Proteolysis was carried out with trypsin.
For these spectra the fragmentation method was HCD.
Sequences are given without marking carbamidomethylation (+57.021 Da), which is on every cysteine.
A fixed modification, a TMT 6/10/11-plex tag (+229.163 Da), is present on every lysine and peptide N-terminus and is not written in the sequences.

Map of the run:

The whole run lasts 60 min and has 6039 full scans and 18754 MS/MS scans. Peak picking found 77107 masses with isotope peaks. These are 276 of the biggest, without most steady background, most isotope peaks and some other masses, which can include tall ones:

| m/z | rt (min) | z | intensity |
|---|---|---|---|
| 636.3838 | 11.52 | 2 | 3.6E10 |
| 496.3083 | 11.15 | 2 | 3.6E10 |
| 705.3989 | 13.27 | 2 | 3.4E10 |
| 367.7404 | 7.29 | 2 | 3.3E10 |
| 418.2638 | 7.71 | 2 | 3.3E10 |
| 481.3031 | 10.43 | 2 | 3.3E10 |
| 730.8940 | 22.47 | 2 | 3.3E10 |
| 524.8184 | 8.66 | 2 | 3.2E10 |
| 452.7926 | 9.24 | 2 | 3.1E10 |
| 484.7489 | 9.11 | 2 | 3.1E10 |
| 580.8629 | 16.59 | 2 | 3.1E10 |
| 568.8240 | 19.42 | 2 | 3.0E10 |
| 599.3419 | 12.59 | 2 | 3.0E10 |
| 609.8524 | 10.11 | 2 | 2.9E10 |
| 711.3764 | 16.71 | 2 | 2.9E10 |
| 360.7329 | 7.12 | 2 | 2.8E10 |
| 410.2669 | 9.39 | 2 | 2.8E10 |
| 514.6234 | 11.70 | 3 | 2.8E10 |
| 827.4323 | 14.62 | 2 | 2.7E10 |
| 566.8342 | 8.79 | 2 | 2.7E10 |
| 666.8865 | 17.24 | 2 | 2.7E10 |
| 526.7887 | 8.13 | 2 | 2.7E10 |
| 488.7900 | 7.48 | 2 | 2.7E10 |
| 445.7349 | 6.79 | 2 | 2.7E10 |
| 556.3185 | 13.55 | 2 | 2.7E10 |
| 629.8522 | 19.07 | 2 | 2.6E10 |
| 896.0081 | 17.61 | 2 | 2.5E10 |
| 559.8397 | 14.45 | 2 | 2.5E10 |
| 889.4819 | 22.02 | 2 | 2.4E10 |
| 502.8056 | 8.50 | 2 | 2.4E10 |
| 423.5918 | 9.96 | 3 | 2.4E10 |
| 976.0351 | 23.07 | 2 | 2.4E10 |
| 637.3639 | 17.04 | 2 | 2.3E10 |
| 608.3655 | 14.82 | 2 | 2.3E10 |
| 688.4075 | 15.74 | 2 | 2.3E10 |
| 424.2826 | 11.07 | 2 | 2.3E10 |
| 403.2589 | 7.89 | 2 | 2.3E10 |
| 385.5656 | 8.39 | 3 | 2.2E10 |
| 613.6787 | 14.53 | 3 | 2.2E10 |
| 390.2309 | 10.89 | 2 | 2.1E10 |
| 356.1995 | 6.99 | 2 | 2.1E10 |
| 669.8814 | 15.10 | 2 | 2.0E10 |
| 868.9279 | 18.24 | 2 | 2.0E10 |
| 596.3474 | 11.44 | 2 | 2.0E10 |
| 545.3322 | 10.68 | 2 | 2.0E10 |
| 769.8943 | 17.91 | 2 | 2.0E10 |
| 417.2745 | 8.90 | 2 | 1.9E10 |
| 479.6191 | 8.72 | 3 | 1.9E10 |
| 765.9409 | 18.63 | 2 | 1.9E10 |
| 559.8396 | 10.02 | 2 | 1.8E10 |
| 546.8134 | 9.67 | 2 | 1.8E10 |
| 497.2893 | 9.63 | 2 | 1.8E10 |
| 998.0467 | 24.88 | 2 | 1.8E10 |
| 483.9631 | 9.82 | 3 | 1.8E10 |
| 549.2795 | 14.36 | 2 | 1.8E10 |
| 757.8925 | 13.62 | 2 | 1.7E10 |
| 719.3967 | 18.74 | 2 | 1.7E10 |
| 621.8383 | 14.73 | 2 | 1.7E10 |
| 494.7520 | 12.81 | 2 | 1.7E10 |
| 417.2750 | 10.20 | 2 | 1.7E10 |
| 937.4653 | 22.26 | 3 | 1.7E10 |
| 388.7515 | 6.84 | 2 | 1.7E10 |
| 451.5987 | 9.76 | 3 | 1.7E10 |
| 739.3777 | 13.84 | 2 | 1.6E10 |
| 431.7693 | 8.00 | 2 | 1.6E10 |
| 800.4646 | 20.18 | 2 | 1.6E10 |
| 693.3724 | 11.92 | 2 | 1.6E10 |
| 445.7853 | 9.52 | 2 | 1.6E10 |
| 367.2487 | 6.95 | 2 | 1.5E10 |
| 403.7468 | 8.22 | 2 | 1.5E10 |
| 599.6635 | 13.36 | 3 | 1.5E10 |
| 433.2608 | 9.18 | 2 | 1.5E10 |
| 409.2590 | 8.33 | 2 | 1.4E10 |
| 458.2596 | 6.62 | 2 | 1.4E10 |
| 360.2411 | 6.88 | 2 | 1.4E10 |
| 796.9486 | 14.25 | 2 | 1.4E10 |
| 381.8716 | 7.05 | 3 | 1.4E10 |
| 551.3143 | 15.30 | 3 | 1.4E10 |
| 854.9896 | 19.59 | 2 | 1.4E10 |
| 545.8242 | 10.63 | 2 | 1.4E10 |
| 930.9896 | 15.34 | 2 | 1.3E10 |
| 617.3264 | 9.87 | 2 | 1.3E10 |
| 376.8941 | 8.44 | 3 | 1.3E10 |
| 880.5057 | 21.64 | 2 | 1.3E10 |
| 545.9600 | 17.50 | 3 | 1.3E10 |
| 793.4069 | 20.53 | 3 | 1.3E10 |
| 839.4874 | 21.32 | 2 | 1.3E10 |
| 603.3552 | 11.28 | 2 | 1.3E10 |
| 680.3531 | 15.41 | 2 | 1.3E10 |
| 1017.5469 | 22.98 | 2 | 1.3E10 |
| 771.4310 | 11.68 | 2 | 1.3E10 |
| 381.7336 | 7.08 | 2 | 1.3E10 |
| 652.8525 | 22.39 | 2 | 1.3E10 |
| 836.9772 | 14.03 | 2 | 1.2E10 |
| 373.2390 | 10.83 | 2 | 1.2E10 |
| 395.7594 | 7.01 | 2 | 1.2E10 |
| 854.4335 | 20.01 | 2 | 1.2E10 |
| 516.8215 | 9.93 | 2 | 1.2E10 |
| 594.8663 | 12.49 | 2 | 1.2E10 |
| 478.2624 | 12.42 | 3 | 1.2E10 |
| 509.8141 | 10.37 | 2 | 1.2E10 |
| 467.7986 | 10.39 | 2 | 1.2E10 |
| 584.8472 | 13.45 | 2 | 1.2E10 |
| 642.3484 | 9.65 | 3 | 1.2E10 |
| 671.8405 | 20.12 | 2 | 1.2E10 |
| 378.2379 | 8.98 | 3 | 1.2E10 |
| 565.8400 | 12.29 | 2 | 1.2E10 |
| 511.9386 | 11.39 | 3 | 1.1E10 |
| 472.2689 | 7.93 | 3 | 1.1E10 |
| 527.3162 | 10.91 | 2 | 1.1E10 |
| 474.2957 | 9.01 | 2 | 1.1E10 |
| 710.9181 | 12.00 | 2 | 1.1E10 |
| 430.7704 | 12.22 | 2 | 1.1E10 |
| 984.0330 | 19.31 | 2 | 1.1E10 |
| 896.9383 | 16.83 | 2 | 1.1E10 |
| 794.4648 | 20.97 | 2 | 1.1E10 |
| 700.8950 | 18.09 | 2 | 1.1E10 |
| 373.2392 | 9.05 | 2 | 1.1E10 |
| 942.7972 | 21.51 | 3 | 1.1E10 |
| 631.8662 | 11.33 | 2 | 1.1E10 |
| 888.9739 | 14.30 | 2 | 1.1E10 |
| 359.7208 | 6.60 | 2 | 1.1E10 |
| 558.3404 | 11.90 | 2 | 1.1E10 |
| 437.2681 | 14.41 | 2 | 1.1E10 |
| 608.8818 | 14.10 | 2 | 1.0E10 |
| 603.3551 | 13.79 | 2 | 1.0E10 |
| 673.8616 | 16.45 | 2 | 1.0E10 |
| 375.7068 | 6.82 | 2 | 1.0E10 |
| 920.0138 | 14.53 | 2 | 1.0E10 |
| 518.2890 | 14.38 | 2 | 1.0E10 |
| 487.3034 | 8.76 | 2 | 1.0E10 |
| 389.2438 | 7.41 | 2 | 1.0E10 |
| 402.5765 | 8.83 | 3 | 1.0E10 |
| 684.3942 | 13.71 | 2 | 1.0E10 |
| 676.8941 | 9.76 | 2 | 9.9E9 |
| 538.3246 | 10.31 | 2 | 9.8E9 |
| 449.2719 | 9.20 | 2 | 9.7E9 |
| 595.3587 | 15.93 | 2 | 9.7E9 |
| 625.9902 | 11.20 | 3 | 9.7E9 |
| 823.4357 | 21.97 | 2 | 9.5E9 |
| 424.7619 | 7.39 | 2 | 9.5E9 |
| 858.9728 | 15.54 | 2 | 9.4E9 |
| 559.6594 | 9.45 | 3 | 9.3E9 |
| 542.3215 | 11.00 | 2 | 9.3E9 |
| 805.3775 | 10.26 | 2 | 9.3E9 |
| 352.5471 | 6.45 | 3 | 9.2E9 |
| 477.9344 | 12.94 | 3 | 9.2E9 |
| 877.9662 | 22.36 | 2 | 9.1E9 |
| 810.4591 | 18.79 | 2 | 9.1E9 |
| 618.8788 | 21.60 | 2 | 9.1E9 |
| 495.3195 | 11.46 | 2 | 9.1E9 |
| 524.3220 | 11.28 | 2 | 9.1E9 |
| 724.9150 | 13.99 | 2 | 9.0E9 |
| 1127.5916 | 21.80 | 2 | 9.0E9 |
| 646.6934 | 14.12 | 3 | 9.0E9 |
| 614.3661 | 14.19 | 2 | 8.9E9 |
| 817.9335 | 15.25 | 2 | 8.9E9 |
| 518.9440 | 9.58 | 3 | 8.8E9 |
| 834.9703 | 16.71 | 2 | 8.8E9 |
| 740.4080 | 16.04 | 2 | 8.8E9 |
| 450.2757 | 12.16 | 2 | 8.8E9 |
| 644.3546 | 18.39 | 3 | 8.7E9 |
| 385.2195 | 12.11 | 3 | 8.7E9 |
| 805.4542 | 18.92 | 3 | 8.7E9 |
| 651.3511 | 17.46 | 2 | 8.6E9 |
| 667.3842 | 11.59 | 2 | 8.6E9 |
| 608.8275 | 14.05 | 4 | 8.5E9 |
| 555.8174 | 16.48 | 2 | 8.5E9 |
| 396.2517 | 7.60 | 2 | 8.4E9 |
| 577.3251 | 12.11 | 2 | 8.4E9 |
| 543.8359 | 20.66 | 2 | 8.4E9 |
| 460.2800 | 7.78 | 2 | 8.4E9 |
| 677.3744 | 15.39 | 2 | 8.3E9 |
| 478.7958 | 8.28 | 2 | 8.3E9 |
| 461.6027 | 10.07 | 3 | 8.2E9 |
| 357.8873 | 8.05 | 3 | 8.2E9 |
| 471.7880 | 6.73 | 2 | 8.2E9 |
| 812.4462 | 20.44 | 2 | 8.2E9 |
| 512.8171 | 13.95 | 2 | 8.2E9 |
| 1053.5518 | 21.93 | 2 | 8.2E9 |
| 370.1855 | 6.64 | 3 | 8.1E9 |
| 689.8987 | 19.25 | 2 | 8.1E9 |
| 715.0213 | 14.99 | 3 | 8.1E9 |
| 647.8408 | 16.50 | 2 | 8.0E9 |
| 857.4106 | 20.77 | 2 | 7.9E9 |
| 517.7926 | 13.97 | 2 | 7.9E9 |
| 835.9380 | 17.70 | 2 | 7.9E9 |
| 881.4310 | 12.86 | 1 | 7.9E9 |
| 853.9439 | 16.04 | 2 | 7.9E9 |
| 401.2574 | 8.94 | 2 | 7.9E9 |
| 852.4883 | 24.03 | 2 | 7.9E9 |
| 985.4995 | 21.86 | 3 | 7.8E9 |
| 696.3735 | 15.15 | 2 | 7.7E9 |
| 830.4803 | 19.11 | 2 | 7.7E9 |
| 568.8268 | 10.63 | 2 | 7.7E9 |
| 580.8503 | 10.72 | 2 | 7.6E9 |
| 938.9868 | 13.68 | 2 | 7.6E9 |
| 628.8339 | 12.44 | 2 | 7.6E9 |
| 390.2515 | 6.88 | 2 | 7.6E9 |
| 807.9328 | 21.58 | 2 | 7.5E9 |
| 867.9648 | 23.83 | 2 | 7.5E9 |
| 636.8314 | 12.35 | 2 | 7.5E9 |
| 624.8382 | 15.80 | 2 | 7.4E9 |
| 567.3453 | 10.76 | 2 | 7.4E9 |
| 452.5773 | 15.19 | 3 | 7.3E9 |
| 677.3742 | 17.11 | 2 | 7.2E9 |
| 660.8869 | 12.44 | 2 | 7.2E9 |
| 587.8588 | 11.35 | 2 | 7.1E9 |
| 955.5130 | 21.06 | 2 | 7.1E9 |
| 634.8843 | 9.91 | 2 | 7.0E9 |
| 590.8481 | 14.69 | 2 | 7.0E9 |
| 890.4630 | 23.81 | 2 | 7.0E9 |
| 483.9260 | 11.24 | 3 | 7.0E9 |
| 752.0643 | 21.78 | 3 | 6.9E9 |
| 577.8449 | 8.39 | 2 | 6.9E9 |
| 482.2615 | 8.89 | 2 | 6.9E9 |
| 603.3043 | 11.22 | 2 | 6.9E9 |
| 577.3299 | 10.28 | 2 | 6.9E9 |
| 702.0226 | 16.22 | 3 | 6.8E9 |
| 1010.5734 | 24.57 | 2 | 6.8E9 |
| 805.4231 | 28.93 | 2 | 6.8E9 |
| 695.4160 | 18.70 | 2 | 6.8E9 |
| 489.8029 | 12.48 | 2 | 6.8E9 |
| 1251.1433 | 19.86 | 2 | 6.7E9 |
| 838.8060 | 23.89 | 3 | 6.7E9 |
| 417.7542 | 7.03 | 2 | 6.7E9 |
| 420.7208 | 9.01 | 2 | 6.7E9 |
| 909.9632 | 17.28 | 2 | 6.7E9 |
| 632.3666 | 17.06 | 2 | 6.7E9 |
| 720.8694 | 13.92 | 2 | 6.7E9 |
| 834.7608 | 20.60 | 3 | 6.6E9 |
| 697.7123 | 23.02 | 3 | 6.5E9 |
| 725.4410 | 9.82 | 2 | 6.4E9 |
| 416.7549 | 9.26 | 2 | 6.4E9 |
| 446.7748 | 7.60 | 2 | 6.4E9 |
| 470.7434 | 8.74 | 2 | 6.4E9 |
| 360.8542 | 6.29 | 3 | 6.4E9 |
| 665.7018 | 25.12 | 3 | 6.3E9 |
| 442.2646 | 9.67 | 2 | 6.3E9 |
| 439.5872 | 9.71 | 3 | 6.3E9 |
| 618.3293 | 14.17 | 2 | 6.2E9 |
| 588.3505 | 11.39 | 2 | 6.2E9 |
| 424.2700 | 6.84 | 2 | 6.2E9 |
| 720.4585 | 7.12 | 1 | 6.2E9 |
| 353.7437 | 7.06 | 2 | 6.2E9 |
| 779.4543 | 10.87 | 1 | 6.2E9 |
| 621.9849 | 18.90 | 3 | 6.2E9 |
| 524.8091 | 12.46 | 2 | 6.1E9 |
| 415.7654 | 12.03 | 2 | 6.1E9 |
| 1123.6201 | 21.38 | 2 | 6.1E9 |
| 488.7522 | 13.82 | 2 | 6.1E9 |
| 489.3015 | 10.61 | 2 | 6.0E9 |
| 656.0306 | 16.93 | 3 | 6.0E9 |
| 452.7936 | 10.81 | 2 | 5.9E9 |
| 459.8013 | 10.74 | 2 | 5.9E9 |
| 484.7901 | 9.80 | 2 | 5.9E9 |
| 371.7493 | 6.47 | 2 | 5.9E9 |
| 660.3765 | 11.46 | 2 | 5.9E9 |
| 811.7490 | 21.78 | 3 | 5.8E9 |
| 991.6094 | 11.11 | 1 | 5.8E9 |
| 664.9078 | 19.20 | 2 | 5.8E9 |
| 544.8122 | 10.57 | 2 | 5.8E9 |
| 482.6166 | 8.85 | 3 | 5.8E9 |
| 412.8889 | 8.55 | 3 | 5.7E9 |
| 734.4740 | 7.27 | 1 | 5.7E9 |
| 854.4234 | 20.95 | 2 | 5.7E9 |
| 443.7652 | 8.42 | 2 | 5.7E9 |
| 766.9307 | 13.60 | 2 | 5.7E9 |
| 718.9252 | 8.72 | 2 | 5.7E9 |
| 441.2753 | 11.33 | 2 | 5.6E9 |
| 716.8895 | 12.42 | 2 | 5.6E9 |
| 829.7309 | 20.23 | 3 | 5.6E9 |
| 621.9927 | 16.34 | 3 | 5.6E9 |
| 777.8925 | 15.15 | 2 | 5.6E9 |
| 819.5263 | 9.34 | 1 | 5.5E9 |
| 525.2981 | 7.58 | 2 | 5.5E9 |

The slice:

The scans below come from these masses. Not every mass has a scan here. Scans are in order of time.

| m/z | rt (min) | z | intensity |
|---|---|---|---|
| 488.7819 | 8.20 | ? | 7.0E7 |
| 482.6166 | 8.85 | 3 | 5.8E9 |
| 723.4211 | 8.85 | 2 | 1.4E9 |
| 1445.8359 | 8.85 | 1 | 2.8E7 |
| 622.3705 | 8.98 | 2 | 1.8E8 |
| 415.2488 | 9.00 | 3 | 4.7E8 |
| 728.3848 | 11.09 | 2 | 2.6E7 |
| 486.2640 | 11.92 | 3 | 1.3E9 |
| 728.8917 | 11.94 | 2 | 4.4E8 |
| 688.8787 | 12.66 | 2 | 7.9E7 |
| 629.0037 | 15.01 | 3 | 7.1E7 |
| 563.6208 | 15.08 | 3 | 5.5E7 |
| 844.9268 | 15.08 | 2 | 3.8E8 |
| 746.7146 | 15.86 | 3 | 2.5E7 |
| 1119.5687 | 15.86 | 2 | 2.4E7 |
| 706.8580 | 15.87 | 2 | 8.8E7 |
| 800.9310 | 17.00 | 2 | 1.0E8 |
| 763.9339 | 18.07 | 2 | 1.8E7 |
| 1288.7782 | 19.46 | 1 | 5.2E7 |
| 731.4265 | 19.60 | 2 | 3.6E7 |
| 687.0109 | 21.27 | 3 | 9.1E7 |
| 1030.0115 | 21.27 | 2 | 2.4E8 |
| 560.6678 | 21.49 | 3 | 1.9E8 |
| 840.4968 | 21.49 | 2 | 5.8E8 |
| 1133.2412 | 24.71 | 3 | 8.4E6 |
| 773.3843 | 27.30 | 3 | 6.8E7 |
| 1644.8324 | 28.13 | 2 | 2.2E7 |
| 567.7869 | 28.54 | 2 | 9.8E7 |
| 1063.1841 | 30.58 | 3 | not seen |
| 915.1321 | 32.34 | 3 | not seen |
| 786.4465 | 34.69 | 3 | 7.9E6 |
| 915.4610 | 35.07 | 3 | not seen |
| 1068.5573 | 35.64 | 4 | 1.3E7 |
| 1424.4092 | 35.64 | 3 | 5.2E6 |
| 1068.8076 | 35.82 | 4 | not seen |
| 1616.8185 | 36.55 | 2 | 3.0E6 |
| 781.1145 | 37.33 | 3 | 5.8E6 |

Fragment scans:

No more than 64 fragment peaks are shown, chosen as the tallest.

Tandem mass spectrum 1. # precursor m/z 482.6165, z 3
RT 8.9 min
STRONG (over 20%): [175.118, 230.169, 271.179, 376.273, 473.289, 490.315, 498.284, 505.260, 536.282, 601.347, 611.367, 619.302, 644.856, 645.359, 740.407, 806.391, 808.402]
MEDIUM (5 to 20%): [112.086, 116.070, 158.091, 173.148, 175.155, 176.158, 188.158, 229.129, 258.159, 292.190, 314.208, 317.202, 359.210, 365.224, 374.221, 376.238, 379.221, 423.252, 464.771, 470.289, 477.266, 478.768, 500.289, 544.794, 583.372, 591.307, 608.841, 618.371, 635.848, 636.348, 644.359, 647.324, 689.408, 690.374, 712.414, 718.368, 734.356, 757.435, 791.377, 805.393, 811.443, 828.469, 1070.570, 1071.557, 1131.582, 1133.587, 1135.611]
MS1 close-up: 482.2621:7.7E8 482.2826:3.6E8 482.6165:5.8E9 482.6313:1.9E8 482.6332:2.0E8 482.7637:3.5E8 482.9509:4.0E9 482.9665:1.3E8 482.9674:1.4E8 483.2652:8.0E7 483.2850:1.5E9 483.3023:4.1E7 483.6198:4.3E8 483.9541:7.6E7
Suggested sequence: ERIEAQNK
Conf.: 99%
Marked peaks:
imm. R-NH3	112.086
tag ion	230.169
b(2)²⁺	258.159
b(1)	359.210
y(1)	376.273
b(4)²⁺	379.221
y(2)-NH3	473.289
b(6)²⁺	478.768
y(2)	490.315
b(2)-NH3	498.284
y(3)-NH3	601.347
b(3)-NH3	611.367
y(3)	618.371
y(4)	689.408
b(4)-NH3	740.407
b(4)	757.435
b(5)-NH3	811.443
b(5)	828.469
b(7)	1070.570

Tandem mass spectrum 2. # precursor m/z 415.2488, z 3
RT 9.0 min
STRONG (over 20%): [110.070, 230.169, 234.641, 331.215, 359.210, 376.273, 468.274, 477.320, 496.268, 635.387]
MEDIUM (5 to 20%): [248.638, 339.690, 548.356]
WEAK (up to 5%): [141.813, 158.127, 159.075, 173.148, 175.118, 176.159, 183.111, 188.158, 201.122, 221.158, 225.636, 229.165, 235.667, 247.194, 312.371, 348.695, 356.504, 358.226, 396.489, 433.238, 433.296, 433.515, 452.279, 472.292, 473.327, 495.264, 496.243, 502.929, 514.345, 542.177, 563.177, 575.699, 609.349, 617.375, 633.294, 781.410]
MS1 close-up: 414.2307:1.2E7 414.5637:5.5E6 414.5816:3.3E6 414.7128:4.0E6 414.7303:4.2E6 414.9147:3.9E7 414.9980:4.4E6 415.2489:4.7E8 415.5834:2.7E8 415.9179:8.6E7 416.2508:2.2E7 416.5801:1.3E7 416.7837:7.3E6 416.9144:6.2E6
Suggested sequence: EHISATK
Conf.: 85%
Marked peaks:
imm. H	110.070
int SA	159.075
int IS-H2O	183.111
int IS	201.122
tag ion	230.169
b(2)²⁺	248.638
a(1)	331.215
b(4)-H2O²⁺	339.690
b(4)²⁺	348.695
b(1)	359.210
y(1)	376.273
a(2)	468.274
y(2)	477.320
b(2)	496.268
y(3)	548.356
b(3)	609.349
y(4)-H2O	617.375
y(4)	635.387

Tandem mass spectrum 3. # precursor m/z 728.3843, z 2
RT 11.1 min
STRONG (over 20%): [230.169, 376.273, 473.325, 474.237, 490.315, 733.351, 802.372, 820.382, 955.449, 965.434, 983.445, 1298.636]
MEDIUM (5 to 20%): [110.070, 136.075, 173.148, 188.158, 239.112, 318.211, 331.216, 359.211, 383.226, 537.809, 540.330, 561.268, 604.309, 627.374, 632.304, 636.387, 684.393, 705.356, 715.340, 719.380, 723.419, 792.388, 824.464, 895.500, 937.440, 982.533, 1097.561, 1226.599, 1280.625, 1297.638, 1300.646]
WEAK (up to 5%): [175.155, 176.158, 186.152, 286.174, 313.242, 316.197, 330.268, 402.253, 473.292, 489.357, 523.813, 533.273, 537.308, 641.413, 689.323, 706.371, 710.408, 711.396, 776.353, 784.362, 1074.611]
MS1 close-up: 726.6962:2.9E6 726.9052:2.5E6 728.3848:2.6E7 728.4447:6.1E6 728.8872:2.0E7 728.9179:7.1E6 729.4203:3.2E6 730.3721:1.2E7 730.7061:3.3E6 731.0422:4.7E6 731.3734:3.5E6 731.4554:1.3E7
Suggested sequence: EDSATSYPK
Conf.: 99%
Marked peaks:
imm. Y	136.075
tag ion	230.169
a(1)	331.216
b(1)	359.211
y(1)	376.273
y(2)	473.325
b(2)	474.237
a(3)	533.273
b(3)	561.268
a(4)	604.309
b(4)	632.304
y(3)	636.387
a(5)	705.356
b(5)-H2O	715.340
precursor-H2O²⁺	719.380
y(4)	723.419
b(5)	733.351
a(6)	792.388
b(6)-H2O	802.372
b(6)	820.382
y(5)	824.464
y(6)	895.500
a(7)	955.449
b(7)-H2O	965.434
y(7)	982.533
b(7)	983.445
y(8)	1097.561

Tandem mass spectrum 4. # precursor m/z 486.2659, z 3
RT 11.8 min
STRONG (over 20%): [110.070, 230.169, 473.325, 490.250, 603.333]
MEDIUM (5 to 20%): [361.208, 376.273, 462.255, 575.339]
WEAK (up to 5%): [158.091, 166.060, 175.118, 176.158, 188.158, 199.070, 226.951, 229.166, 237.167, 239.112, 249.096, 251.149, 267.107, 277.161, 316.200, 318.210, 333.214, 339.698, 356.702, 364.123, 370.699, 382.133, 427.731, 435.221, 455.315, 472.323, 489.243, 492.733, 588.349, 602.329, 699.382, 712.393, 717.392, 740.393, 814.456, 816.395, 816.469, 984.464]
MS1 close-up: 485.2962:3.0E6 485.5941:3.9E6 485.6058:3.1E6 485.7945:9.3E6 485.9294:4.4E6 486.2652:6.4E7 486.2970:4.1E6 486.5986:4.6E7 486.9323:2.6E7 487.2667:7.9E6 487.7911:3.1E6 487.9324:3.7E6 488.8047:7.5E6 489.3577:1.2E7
Suggested sequence: MEIHEDPK
Conf.: 99%
Marked peaks:
imm. H	110.070
tag ion	230.169
y(2)²⁺	237.167
int HE-CO	239.112
int HE-H2O	249.096
int IH	251.149
int HE	267.107
a(1)	333.214
b(1)	361.208
int HED-H2O	364.123
b(4)²⁺	370.699
y(1)	376.273
int HED	382.133
y(5)²⁺	427.731
b(5)²⁺	435.221
y(2)-H2O	455.315
a(2)	462.255
y(2)	473.325
b(2)	490.250
b(6)²⁺	492.733
a(3)	575.339
y(3)	588.349
b(3)	603.333
y(4)-H2O	699.382
a(4)	712.393
y(4)	717.392
b(4)	740.393
b(6)	984.464

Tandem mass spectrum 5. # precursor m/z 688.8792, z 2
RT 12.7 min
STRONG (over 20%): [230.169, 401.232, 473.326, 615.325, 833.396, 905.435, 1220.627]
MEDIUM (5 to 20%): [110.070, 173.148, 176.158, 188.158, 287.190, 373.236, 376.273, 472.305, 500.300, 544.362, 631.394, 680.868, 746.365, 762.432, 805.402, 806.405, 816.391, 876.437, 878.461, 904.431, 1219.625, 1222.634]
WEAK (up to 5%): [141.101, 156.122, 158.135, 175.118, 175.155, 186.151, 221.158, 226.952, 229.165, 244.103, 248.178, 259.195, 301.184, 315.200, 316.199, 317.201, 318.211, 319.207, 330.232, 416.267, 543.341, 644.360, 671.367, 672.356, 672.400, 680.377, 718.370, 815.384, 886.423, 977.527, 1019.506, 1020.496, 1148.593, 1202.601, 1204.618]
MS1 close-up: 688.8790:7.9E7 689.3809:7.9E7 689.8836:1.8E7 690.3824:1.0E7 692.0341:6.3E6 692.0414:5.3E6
Suggested sequence: GNVDMSAPK
Conf.: 99%
Marked peaks:
tag ion	230.169
a(1)	259.195
b(1)	287.190
y(4)²⁺	316.199
a(2)	373.236
y(1)	376.273
b(2)	401.232
a(3)	472.305
y(2)	473.326
b(3)	500.300
y(3)	544.362
b(4)	615.325
y(4)	631.394
a(5)	718.370
b(5)	746.365
y(5)	762.432
a(6)	805.402
b(6)-H2O	815.384
b(6)	833.396
a(7)	876.437
b(7)-H2O	886.423
b(7)	904.431

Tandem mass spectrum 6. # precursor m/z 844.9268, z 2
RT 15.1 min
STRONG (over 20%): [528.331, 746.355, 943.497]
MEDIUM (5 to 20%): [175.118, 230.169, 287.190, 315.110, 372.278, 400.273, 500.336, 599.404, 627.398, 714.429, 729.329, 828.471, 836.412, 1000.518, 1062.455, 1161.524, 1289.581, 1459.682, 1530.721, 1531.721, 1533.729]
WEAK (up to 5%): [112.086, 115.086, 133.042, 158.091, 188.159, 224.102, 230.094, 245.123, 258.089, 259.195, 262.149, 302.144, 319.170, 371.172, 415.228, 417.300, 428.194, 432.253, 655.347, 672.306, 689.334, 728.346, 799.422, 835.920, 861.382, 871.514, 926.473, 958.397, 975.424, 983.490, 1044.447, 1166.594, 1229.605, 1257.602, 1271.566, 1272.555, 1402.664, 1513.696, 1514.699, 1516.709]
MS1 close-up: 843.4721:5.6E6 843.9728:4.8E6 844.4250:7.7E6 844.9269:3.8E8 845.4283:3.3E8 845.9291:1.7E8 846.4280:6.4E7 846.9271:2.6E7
Suggested sequence: GIQVSNDGPCLGSR
Conf.: 99%
Marked peaks:
imm. R-NH3	112.086
imm. C(cam)	133.042
y(1)-NH3	158.091
y(1)	175.118
int PC-CO	230.094
tag ion	230.169
y(2)-NH3	245.123
int PC	258.089
a(1)	259.195
y(2)	262.149
b(1)	287.190
y(3)-NH3	302.144
int GPC	315.110
y(3)	319.170
int PCL	371.172
a(2)	372.278
b(2)	400.273
y(4)-NH3	415.228
int GPCL	428.194
y(4)	432.253
a(3)	500.336
b(3)	528.331
a(4)	599.404
b(4)	627.398
y(6)-NH3	672.306
y(6)	689.334
b(5)	714.429
y(7)-H2O	728.346
y(7)-NH3	729.329
y(7)	746.355
b(6)	828.471
precursor-H2O²⁺	835.920
precursor-NH3²⁺	836.412
y(8)	861.382
b(7)-NH3	926.473
b(7)	943.497
y(9)-NH3	958.397
y(9)	975.424
b(8)-NH3	983.490
b(8)	1000.518
y(10)-H2O	1044.447
y(10)	1062.455
y(11)	1161.524
a(10)	1229.605
b(10)	1257.602
y(12)-H2O	1271.566
y(12)-NH3	1272.555
y(12)	1289.581
y(13)	1402.664

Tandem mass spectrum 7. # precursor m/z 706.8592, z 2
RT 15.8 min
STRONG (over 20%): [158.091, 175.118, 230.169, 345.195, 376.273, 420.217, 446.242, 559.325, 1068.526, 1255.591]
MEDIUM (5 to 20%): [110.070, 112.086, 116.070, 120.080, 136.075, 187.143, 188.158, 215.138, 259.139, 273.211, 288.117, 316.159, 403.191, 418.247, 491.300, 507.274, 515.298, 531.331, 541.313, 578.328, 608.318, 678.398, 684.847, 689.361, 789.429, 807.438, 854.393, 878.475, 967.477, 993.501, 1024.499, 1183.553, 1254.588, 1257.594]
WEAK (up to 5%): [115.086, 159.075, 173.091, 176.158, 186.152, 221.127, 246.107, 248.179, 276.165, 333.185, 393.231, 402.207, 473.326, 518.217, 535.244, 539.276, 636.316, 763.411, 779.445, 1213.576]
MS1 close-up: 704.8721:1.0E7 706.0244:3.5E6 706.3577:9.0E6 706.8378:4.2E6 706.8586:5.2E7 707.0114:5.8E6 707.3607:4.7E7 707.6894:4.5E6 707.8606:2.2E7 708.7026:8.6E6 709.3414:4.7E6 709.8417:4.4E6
Suggested sequence: DTLFTADSGTR
Conf.: 99%
Marked peaks:
imm. R-NH3	112.086
imm. F	120.080
y(1)-NH3	158.091
int GT	159.075
int TA	173.091
y(1)	175.118
int TL-CO	187.143
int TL	215.138
tag ion	230.169
int SGT	246.107
y(2)-NH3	259.139
y(2)	276.165
int TAD	288.117
y(3)-NH3	316.159
y(3)	333.185
b(1)	345.195
y(4)-H2O	402.207
y(4)-NH3	403.191
a(2)	418.247
y(4)	420.217
b(2)	446.242
y(5)-NH3	518.217
a(3)	531.331
y(5)	535.244
b(3)-H2O	541.313
b(3)	559.325
a(5)	779.445
b(5)-H2O	789.429
b(5)	807.438
y(8)	854.393
b(6)	878.475
y(9)	967.477
b(7)	993.501
y(10)	1068.526

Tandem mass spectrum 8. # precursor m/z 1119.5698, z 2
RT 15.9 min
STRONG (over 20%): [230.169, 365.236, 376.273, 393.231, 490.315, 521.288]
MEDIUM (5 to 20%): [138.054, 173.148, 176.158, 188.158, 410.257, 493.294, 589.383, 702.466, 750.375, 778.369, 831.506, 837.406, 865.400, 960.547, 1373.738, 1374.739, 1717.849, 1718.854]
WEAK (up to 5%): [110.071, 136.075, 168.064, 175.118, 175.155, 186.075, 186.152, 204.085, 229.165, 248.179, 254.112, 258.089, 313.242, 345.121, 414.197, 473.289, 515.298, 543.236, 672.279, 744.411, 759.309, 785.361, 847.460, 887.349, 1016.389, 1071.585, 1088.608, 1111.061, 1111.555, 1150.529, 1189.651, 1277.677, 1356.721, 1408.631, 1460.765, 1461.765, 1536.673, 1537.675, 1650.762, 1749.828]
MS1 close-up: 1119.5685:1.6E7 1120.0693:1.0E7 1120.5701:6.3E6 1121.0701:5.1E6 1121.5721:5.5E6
Suggested sequence: YQPCSPSTQEELVNK
Conf.: 99%
Marked peaks:
imm. Y	136.075
tag ion	230.169
int PC	258.089
int PCS	345.121
a(1)	365.236
y(1)	376.273
b(1)	393.231
int PSTQ	414.197
y(2)-NH3	473.289
y(2)	490.315
a(2)	493.294
b(2)	521.288
int PSTQE	543.236
y(3)	589.383
int PSTQEE	672.279
y(4)	702.466
a(4)	750.375
b(4)	778.369
y(5)	831.506
a(5)	837.406
b(5)	865.400
y(6)	960.547
y(7)-NH3	1071.585
y(7)	1088.608
precursor-NH3²⁺	1111.061
precursor-NH3²⁺+i	1111.555
b(8)	1150.529
y(8)	1189.651
y(10)-NH3	1356.721
y(10)	1373.738
y(10)+i	1374.739
y(11)	1460.765
y(11)+i	1461.765
b(11)	1536.673
b(11)+i	1537.675
y(13)	1717.849

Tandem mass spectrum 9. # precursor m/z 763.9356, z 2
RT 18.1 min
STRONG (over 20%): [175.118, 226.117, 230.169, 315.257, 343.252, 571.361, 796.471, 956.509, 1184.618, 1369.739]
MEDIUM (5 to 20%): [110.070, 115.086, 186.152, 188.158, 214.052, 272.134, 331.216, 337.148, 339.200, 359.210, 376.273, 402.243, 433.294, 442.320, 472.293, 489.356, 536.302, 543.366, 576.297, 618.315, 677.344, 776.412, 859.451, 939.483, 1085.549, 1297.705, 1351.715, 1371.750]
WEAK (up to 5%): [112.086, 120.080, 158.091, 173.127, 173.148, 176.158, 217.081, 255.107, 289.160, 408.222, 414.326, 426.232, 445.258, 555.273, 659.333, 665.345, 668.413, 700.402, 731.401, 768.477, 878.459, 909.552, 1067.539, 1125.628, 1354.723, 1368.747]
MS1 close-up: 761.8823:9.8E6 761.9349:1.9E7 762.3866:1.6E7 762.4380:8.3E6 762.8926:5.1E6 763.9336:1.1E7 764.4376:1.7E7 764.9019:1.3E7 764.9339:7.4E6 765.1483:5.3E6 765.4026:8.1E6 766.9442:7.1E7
Suggested sequence: IVEPQISELNR
Conf.: 99%
Marked peaks:
imm. R-NH3	112.086
y(1)-NH3	158.091
y(1)	175.118
int SE	217.081
int PQ	226.117
tag ion	230.169
y(2)-NH3	272.134
y(2)	289.160
a(1)	315.257
int PQI	339.200
b(1)	343.252
y(3)	402.243
a(2)	414.326
int PQIS	426.232
b(2)	442.320
a(3)	543.366
int PQISE	555.273
b(3)	571.361
y(5)	618.315
b(4)	668.413
y(6)	731.401
a(5)	768.477
b(5)	796.471
y(7)	859.451
b(6)	909.552
y(8)-NH3	939.483
y(8)	956.509
y(9)-H2O	1067.539
y(9)	1085.549
b(8)	1125.628
y(10)	1184.618

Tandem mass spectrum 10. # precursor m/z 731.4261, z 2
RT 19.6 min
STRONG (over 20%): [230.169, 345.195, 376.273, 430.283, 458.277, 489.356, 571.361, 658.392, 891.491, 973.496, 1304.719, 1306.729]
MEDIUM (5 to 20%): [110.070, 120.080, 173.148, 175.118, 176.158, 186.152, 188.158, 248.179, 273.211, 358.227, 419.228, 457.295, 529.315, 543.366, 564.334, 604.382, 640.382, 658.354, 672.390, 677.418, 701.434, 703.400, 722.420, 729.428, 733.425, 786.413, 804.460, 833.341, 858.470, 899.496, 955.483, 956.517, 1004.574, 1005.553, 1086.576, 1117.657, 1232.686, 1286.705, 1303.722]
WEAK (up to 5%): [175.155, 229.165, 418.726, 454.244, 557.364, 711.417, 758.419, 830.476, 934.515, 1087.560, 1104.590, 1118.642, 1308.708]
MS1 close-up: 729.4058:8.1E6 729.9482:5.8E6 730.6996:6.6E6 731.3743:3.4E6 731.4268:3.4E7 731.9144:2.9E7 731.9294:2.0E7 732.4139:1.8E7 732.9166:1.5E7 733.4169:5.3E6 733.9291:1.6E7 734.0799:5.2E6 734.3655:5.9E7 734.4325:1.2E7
Suggested sequence: DLLSAEDIK
Conf.: 99%
Marked peaks:
tag ion	230.169
b(1)	345.195
y(1)	376.273
a(2)	430.283
b(2)	458.277
y(2)	489.356
a(3)	543.366
b(3)	571.361
y(3)	604.382
b(4)-H2O	640.382
b(4)	658.392
a(5)	701.434
b(5)-H2O	711.417
precursor-H2O²⁺	722.420
b(5)	729.428
y(4)	733.425
y(5)	804.460
a(6)	830.476
b(6)	858.470
y(6)	891.491
b(7)-H2O	955.483
b(7)	973.496
y(7)	1004.574
b(8)	1086.576
y(8)	1117.657

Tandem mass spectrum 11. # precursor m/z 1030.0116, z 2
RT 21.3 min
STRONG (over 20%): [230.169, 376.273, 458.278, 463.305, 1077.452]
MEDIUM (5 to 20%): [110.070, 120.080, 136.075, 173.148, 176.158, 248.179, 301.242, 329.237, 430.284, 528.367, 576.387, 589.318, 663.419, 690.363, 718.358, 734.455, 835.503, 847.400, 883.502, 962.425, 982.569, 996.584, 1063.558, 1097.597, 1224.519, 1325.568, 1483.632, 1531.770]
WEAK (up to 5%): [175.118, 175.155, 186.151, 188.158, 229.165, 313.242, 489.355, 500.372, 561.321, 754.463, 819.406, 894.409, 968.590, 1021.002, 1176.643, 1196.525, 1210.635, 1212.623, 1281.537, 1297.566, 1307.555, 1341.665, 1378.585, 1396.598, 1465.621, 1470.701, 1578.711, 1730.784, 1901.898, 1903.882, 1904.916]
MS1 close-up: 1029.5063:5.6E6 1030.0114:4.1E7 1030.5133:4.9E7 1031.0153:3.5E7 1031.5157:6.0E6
Suggested sequence: VEMEEDDFTASLSK
Conf.: 99%
Marked peaks:
imm. F	120.080
tag ion	230.169
a(1)	301.242
b(1)	329.237
y(1)	376.273
a(2)	430.284
b(2)	458.278
y(2)	463.305
a(3)	561.321
y(3)	576.387
b(3)	589.318
y(4)	663.419
a(4)	690.363
b(4)	718.358
y(5)	734.455
a(5)	819.406
y(6)	835.503
b(5)	847.400
b(6)	962.425
y(7)	982.569
precursor-H2O²⁺	1021.002
b(7)	1077.452
y(8)	1097.597
a(8)	1196.525
y(9)	1212.623
b(8)	1224.519
a(9)	1297.566
b(9)-H2O	1307.555
b(9)	1325.568
y(10)	1341.665
b(10)-H2O	1378.585
b(10)	1396.598
b(11)-H2O	1465.621
y(11)	1470.701
b(11)	1483.632
b(12)-H2O	1578.711
y(13)	1730.784

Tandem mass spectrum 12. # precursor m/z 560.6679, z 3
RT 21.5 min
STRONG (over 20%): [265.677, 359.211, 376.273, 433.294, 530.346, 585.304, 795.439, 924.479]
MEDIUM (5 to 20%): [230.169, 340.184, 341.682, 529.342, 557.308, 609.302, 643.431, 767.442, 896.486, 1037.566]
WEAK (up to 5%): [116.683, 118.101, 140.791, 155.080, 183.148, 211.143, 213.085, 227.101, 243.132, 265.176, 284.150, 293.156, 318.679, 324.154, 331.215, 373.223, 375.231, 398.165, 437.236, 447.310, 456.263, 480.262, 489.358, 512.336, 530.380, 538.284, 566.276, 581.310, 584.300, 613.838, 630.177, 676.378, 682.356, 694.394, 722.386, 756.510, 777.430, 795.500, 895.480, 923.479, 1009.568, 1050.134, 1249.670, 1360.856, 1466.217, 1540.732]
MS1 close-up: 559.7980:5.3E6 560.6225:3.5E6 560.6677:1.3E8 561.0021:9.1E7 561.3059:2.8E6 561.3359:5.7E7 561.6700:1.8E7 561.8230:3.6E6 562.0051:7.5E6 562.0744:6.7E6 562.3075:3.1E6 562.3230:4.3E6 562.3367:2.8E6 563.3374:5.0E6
Suggested sequence: EPEPLEILPGK
Conf.: 99%
Marked peaks:
int PG	155.080
int PL-CO	183.148
int PL	211.143
int PE	227.101
tag ion	230.169
int LE	243.132
y(3)²⁺	265.677
int PEP	324.154
a(1)	331.215
int EPL	340.184
b(1)	359.211
y(1)	376.273
y(2)	433.294
int PEPL	437.236
b(2)	456.263
y(3)-H2O	512.336
y(3)	530.346
a(3)	557.308
int PEPLE	566.276
b(3)	585.304
y(4)	643.431
b(4)	682.356
y(5)	756.510
a(5)	767.442
b(5)-H2O	777.430
b(5)	795.439
a(6)	896.486
b(6)	924.479
a(7)	1009.568
b(7)	1037.566

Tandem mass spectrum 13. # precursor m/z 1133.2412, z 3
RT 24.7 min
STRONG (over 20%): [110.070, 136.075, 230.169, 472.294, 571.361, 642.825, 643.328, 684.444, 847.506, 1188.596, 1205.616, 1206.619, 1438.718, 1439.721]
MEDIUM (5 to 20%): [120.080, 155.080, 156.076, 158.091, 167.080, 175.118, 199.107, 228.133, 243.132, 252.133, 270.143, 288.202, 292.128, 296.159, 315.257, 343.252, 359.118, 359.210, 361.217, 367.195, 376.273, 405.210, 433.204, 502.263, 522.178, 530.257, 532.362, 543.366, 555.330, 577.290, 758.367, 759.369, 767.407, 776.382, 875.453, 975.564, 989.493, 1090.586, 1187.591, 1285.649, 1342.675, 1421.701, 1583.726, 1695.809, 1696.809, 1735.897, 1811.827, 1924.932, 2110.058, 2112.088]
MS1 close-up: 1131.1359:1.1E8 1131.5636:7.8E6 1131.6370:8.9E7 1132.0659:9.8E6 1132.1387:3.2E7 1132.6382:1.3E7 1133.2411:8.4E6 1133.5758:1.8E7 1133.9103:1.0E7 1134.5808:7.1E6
Suggested sequence: EIVIYQDDLEGDVQIPGPPTNVQASEVSR
Conf.: 99%
Marked peaks:
imm. Y	136.075
int PG	155.080
y(1)-NH3	158.091
y(1)	175.118
int PT	199.107
int VQ	228.133
tag ion	230.169
int LE	243.132
int PGP	252.133
int YQ	292.128
int PPT	296.159
int QDD	359.118
b(1)	359.210
y(3)	361.217
int IYQ	405.210
b(2)	472.294
int YQDD	522.178
a(3)	543.366
b(3)	571.361
y(5)	577.290
y(12)²⁺	642.825
y(12)²⁺+i	643.328
b(4)	684.444
y(7)-H2O	758.367
y(7)	776.382
b(5)	847.506
y(8)	875.453
b(6)	975.564
y(9)	989.493
b(7)	1090.586
y(11)	1187.591
b(8)-NH3	1188.596
b(8)	1205.616
b(8)+i	1206.619
y(14)-NH3	1421.701
y(14)	1438.718
y(14)+i	1439.721

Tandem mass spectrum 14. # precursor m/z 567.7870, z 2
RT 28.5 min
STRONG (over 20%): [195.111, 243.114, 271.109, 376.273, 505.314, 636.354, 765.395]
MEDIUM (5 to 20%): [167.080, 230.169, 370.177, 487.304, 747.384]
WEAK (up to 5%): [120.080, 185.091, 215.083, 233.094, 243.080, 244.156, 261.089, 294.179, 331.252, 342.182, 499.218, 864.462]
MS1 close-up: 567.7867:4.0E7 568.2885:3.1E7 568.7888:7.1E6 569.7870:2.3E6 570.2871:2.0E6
Suggested sequence: no reliable match

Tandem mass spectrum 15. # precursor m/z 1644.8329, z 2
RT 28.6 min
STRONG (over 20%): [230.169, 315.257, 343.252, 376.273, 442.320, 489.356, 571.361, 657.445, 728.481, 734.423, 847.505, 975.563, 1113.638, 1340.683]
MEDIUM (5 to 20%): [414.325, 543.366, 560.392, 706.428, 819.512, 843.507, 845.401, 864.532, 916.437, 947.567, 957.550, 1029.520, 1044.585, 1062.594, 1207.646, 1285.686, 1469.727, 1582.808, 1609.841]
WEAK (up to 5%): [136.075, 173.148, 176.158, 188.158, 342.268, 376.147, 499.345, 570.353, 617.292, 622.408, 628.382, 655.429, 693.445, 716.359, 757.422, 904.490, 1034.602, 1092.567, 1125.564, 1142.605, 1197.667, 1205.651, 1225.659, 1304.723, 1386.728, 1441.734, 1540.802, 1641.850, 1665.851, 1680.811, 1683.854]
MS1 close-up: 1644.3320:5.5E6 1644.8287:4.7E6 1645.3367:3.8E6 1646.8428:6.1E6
Suggested sequence: IVEYLQSYDEITAM(+15.99)TGDGVNDAPALK picked at isotope +1
Conf.: 99%
Marked peaks:
imm. Y	136.075
tag ion	230.169
a(1)	315.257
b(1)	343.252
y(1)	376.273
a(2)	414.325
b(2)	442.320
y(2)	489.356
a(3)	543.366
y(3)	560.392
b(3)	571.361
y(4)	657.445
a(4)	706.428
y(5)	728.481
b(4)	734.423
a(5)	819.512
y(6)	843.507
b(5)	847.505
a(6)	947.567
y(7)	957.550
b(6)	975.563
a(7)	1034.602
b(7)-H2O	1044.585
b(7)	1062.594
y(9)	1113.638
a(8)	1197.667
b(8)-H2O	1207.646
b(8)	1225.659
y(11)	1285.686
b(9)	1340.683
y(12)	1386.728
a(10)	1441.734
b(10)	1469.727
y(14)-CH4SO	1540.802
b(11)	1582.808
y(15)-CH4SO	1641.850
b(12)-H2O	1665.851
b(12)	1683.854

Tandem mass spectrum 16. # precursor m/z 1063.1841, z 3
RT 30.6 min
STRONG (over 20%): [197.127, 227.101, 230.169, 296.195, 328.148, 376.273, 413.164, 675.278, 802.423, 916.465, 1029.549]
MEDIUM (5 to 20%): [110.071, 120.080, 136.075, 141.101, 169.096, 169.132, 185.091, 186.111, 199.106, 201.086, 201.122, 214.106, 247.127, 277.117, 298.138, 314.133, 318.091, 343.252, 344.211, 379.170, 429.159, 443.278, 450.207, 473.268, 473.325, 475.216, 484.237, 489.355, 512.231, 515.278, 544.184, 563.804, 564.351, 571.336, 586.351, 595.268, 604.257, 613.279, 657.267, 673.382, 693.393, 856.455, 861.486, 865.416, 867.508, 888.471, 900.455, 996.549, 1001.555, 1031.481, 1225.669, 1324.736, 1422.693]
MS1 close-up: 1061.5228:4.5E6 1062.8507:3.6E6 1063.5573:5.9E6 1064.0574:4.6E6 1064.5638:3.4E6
Suggested sequence: GWISENIPVVITTEPAEDVTMPESDDL picked at isotope +1
Conf.: 90%
Marked peaks:
tag ion	230.169
y(2)	247.127
int PVV	296.195
int EPA	298.138
int PES	314.133
int SDD	318.091
int TEP	328.148
int PAED	413.164
int PESD	429.159
b(2)	473.268
int PAEDV	512.231
int PESDD	544.184
b(3)	586.351
int PAEDVT	613.279
y(6)-H2O	657.267
b(4)	673.382
y(6)	675.278
b(5)	802.423
a(6)	888.471
b(6)	916.465
a(7)	1001.555
b(7)	1029.549
b(9)	1225.669
b(10)	1324.736

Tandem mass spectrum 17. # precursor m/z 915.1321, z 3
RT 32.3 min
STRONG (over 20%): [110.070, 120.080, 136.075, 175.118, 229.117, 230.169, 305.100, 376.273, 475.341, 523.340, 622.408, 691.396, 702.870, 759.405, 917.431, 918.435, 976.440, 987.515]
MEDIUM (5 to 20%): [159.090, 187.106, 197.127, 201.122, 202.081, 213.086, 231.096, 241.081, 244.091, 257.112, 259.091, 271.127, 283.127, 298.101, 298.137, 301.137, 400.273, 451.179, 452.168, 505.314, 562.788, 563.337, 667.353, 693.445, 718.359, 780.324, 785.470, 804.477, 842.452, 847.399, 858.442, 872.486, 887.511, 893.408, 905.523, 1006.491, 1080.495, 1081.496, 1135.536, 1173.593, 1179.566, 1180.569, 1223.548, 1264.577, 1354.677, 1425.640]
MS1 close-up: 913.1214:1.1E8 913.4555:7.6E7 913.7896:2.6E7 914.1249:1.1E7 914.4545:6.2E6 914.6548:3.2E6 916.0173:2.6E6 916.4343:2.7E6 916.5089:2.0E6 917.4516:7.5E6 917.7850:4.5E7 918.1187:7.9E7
Suggested sequence: GLYQLTINSVTTDDDAEYAVVAR
Conf.: 90%
Marked peaks:
imm. Y	136.075
y(1)	175.118
tag ion	230.169
b(2)	400.273
b(3)	563.337
b(4)	691.396
b(5)	804.477
b(6)-H2O	887.511
b(6)	905.523
y(11)	1223.548
y(13)	1425.640

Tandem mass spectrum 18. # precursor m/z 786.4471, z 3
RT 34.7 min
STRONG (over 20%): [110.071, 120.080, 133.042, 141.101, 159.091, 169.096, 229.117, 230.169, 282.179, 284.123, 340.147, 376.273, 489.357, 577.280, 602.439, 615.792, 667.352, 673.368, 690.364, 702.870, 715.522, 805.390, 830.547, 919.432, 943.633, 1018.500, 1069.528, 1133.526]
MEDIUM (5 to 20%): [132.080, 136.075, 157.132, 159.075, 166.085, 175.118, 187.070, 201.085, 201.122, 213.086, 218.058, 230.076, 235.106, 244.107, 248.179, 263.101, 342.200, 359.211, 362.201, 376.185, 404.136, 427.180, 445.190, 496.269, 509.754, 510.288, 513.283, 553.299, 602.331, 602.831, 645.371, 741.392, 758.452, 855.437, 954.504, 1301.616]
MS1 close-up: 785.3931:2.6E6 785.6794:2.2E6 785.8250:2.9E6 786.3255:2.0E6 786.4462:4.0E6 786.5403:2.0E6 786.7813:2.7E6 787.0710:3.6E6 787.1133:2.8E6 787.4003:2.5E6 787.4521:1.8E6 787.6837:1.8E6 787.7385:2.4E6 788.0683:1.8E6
Suggested sequence: EM(+15.99)ALDNVDPAILDLIIK
Conf.: 99%
Marked peaks:
tag ion	230.169
int PAI	282.179
int DPA	284.123
int ILD	342.200
b(1)	359.211
y(1)	376.273
y(2)	489.357
int PAILD	510.288
b(3)-CH4SO	513.283
b(3)	577.280
y(3)	602.439
b(4)	690.364
y(4)	715.522
b(5)-CH4SO	741.392
b(5)	805.390
y(5)	830.547
b(6)-CH4SO	855.437
b(6)	919.432
y(6)	943.633
b(7)-CH4SO	954.504
b(7)	1018.500
b(8)-CH4SO	1069.528
b(8)	1133.526
b(10)	1301.616

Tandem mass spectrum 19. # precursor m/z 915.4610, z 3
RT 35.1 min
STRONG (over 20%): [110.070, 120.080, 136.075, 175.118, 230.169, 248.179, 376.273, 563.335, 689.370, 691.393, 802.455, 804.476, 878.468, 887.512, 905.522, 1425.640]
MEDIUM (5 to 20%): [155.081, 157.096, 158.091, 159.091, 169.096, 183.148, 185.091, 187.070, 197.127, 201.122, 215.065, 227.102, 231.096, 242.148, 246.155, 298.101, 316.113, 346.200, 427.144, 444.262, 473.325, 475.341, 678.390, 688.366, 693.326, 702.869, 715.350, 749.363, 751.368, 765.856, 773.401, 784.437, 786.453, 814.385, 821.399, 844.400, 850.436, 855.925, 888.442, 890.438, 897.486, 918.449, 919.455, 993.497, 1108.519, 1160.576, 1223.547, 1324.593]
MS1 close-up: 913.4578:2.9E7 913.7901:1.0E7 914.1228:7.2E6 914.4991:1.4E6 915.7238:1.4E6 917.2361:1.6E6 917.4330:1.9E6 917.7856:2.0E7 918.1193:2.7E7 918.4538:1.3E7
Relative to scan 17, this peptide measures about 0.99 Da heavier. Shared peaks include that scan's b(3), b(4), b(5), b(6), y(1), y(11) and y(13).
Suggested sequence: GLYQLTIN(+0.98)SVTTDDDAEYAVVAR
Conf.: 80%
Other candidates: GLYQLTINSVTTDDDAEYAVVAR picked at isotope +1 - 10%
Marked peaks (best match):
imm. Y	136.075
y(1)-NH3	158.091
y(1)	175.118
tag ion	230.169
y(2)	246.155
int DAE-H2O	298.101
int DAE	316.113
b(3)	563.335
y(6)	678.390
b(4)	691.393
b(5)	804.476
y(8)	878.468
b(6)-H2O	887.512
b(6)	905.522
y(9)	993.497
y(10)	1108.519
y(11)	1223.547
y(12)	1324.593
y(13)	1425.640

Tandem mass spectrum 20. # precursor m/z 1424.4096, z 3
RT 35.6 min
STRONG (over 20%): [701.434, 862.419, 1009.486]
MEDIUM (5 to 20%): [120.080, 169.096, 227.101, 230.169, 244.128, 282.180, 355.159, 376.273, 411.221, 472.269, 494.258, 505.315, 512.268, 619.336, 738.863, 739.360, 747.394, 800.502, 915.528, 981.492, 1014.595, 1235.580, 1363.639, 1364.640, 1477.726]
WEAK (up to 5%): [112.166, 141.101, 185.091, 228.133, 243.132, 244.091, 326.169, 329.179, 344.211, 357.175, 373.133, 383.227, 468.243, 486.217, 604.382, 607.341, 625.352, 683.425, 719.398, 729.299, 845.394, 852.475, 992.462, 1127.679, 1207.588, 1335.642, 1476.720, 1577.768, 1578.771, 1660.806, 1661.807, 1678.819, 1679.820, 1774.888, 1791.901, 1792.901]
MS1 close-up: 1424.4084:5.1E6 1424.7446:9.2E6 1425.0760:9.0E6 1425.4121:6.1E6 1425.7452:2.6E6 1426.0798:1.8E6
Suggested sequence: NQFQDFPEQLTTLPALETINLEENEIVDVPVEK
Conf.: 99%
Marked peaks:
imm. F	120.080
int PA-CO	141.101
int PA	169.096
int PE	227.101
int IN	228.133
tag ion	230.169
int LE	243.132
int QD	244.091
int LPA	282.180
int PVE	326.169
int TIN	329.179
b(1)	344.211
int PEQ	355.159
int NLE	357.175
int EEN	373.133
y(1)	376.273
int TLPA	383.227
int PALE	411.221
int PEQL	468.243
b(2)	472.269
int NLEE	486.217
y(2)	505.315
int PALET	512.268
y(3)	604.382
b(3)	619.336
int PALETI	625.352
y(4)-H2O	683.425
y(4)	701.434
a(4)	719.398
b(4)	747.394
y(5)	800.502
b(5)-NH3	845.394
b(5)	862.419
y(6)	915.528
a(6)	981.492
b(6)-NH3	992.462
b(6)	1009.486
y(7)	1014.595
y(8)	1127.679
a(8)	1207.588
b(8)	1235.580
a(9)	1335.642
b(9)	1363.639
b(9)+i	1364.640
b(10)	1476.720
b(10)+i	1477.726
b(11)	1577.768
b(11)+i	1578.771
b(12)-H2O	1660.806
b(12)-H2O+i	1661.807
b(12)	1678.819
b(12)+i	1679.820
b(13)	1791.901
b(13)+i	1792.901

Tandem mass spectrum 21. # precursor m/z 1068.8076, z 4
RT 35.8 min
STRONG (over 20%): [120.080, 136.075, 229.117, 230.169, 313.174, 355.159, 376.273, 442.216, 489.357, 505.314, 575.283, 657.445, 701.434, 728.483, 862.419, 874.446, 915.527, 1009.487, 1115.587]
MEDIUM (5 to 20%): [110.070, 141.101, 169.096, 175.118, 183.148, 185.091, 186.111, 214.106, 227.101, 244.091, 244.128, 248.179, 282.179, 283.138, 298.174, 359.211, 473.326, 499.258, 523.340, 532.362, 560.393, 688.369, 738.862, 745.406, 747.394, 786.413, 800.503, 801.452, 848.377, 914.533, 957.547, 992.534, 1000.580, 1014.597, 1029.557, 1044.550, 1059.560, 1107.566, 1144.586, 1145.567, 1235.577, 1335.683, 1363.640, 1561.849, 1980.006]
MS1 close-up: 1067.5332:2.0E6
Suggested sequence: NQFQDFPEQLTTLPALETINLEENEIVDVPVEK picked at isotope +1
Conf.: 85%
Marked peaks:
imm. F	120.080
tag ion	230.169
int LPA	282.179
int PEQ	355.159
y(1)	376.273
y(2)	505.314
y(4)	701.434
b(4)	747.394
y(5)	800.503
b(5)	862.419
y(6)	915.527
b(6)	1009.487
y(7)	1014.597
b(8)	1235.577
b(9)	1363.640

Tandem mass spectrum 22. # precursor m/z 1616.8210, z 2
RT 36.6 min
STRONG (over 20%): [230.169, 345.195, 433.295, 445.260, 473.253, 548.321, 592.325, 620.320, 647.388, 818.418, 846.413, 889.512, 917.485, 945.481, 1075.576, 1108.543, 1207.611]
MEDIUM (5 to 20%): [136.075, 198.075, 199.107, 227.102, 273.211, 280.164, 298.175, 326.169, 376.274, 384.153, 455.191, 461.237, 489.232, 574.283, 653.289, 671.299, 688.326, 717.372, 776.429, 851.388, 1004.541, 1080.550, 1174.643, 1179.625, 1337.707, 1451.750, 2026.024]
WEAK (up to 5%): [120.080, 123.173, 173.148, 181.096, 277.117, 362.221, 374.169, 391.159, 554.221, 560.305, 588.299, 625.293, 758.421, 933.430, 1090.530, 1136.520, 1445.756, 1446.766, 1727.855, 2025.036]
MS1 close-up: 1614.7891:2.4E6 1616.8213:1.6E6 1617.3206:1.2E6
Suggested sequence: DQFPEVYVPTVFENYVADIEVDGK picked at isotope +1
Conf.: 99%
Marked peaks:
imm. F	120.080
imm. Y	136.075
int PT-H2O	181.096
int PT	199.107
int PE	227.102
tag ion	230.169
int FE	277.117
int VPT-H2O	280.164
int VPT	298.175
int PEV	326.169
b(1)	345.195
int FPE	374.169
y(1)	376.274
int FEN	391.159
y(2)	433.295
a(2)	445.260
int YVPT	461.237
b(2)	473.253
int PEVY	489.232
y(3)	548.321
int FENY	554.221
int PTVFE	574.283
int PEVYV	588.299
a(3)	592.325
b(3)	620.320
y(4)	647.388
int PTVFEN	688.326
b(4)	717.372
y(5)-H2O	758.421
y(5)	776.429
a(5)	818.418
b(5)	846.413
y(6)	889.512
a(6)	917.485
b(6)	945.481
y(7)	1004.541
y(8)	1075.576
a(7)	1080.550
b(7)-H2O	1090.530
b(7)	1108.543
y(9)	1174.643
b(8)	1207.611
y(10)	1337.707
y(11)	1451.750
y(13)	1727.855
y(16)	2025.036
y(16)+i	2026.024

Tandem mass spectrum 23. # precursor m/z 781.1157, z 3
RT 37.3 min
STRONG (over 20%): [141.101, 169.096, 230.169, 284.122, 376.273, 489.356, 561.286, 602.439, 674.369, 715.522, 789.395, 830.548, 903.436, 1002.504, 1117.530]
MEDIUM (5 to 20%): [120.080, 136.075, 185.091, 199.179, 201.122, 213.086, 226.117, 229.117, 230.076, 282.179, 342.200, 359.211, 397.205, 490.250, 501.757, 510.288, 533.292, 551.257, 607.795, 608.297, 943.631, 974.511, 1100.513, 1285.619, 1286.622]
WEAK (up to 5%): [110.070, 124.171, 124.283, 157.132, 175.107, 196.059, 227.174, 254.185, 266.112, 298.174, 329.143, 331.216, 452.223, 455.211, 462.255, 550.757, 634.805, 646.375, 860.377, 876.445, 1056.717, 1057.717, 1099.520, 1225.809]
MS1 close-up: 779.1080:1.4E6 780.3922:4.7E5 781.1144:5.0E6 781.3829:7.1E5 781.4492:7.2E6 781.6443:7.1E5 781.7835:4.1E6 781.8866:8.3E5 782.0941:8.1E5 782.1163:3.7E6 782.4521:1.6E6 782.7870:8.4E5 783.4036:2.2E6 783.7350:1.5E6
Against scan 18, this peptide measures about 15.99 Da lighter. Shared peaks include that scan's b(1), y(1), y(2), y(3), y(4), y(5) and y(6). Moved by the same mass: that scan's b(3) to 561.286, b(4) to 674.369, b(5) to 789.395, b(6) to 903.436, b(7) to 1002.504.
Suggested sequence: EMALDNVDPAILDLIIK
Conf.: 99%
Marked peaks:
int PA-CO	141.101
int PA	169.096
int DP-CO	185.091
int IL-CO	199.179
int LD-CO	201.122
int DP	213.086
int IL	227.174
int LD	229.117
int DN	230.076
tag ion	230.169
int PAI	282.179
int DPA	284.122
int DNV	329.143
a(1)	331.216
int ILD	342.200
b(1)	359.211
y(1)	376.273
int DPAI	397.205
a(2)	462.255
y(2)	489.356
b(2)	490.250
int PAILD	510.288
a(3)	533.292
b(3)	561.286
y(3)	602.439
a(4)	646.375
b(4)	674.369
y(4)	715.522
b(5)	789.395
y(5)	830.548
b(6)	903.436
y(6)	943.631
a(7)	974.511
b(7)	1002.504
y(7)	1056.717
y(7)+i	1057.717
b(8)-H2O	1099.520
b(8)-NH3	1100.513
b(8)	1117.530
b(10)	1285.619
b(10)+i	1286.622

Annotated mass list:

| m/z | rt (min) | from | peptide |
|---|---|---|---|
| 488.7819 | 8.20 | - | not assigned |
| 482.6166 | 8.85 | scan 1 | ERIEAQNK |
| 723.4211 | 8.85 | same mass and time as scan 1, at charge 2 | ERIEAQNK |
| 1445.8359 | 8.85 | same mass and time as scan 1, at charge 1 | ERIEAQNK |
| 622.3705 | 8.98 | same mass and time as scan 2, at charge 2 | EHISATK |
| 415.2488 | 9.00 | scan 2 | EHISATK |
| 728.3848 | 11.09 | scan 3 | EDSATSYPK |
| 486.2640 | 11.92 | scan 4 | MEIHEDPK |
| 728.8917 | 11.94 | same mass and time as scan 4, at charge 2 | MEIHEDPK |
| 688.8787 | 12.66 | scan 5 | GNVDMSAPK |
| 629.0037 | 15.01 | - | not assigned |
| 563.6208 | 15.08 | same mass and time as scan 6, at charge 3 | GIQVSNDGPCLGSR |
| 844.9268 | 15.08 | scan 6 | GIQVSNDGPCLGSR |
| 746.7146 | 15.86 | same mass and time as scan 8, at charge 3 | YQPCSPSTQEELVNK |
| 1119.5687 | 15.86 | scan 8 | YQPCSPSTQEELVNK |
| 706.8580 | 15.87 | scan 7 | DTLFTADSGTR |
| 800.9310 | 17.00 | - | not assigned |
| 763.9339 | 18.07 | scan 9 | IVEPQISELNR |
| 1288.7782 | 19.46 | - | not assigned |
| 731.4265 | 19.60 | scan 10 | DLLSAEDIK |
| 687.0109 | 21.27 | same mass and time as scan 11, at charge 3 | VEMEEDDFTASLSK |
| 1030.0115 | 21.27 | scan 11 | VEMEEDDFTASLSK |
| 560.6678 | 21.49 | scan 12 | EPEPLEILPGK |
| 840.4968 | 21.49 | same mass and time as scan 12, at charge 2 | EPEPLEILPGK |
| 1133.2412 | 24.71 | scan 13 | EIVIYQDDLEGDVQIPGPPTNVQASEVSR |
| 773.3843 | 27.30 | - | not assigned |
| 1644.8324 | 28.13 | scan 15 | IVEYLQSYDEITAM(+15.99)TGDGVNDAPALK picked at isotope +1 |
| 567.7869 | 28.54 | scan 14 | not assigned |
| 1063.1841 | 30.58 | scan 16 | GWISENIPVVITTEPAEDVTMPESDDL picked at isotope +1 |
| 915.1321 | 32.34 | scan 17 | GLYQLTINSVTTDDDAEYAVVAR |
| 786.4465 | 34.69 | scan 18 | EM(+15.99)ALDNVDPAILDLIIK |
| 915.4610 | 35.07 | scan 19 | GLYQLTIN(+0.98)SVTTDDDAEYAVVAR (uncertain) |
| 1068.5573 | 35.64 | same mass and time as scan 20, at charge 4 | NQFQDFPEQLTTLPALETINLEENEIVDVPVEK |
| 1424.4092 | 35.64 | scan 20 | NQFQDFPEQLTTLPALETINLEENEIVDVPVEK |
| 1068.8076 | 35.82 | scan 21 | NQFQDFPEQLTTLPALETINLEENEIVDVPVEK picked at isotope +1 |
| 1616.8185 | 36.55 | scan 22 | DQFPEVYVPTVFENYVADIEVDGK picked at isotope +1 |
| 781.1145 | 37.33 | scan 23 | EMALDNVDPAILDLIIK |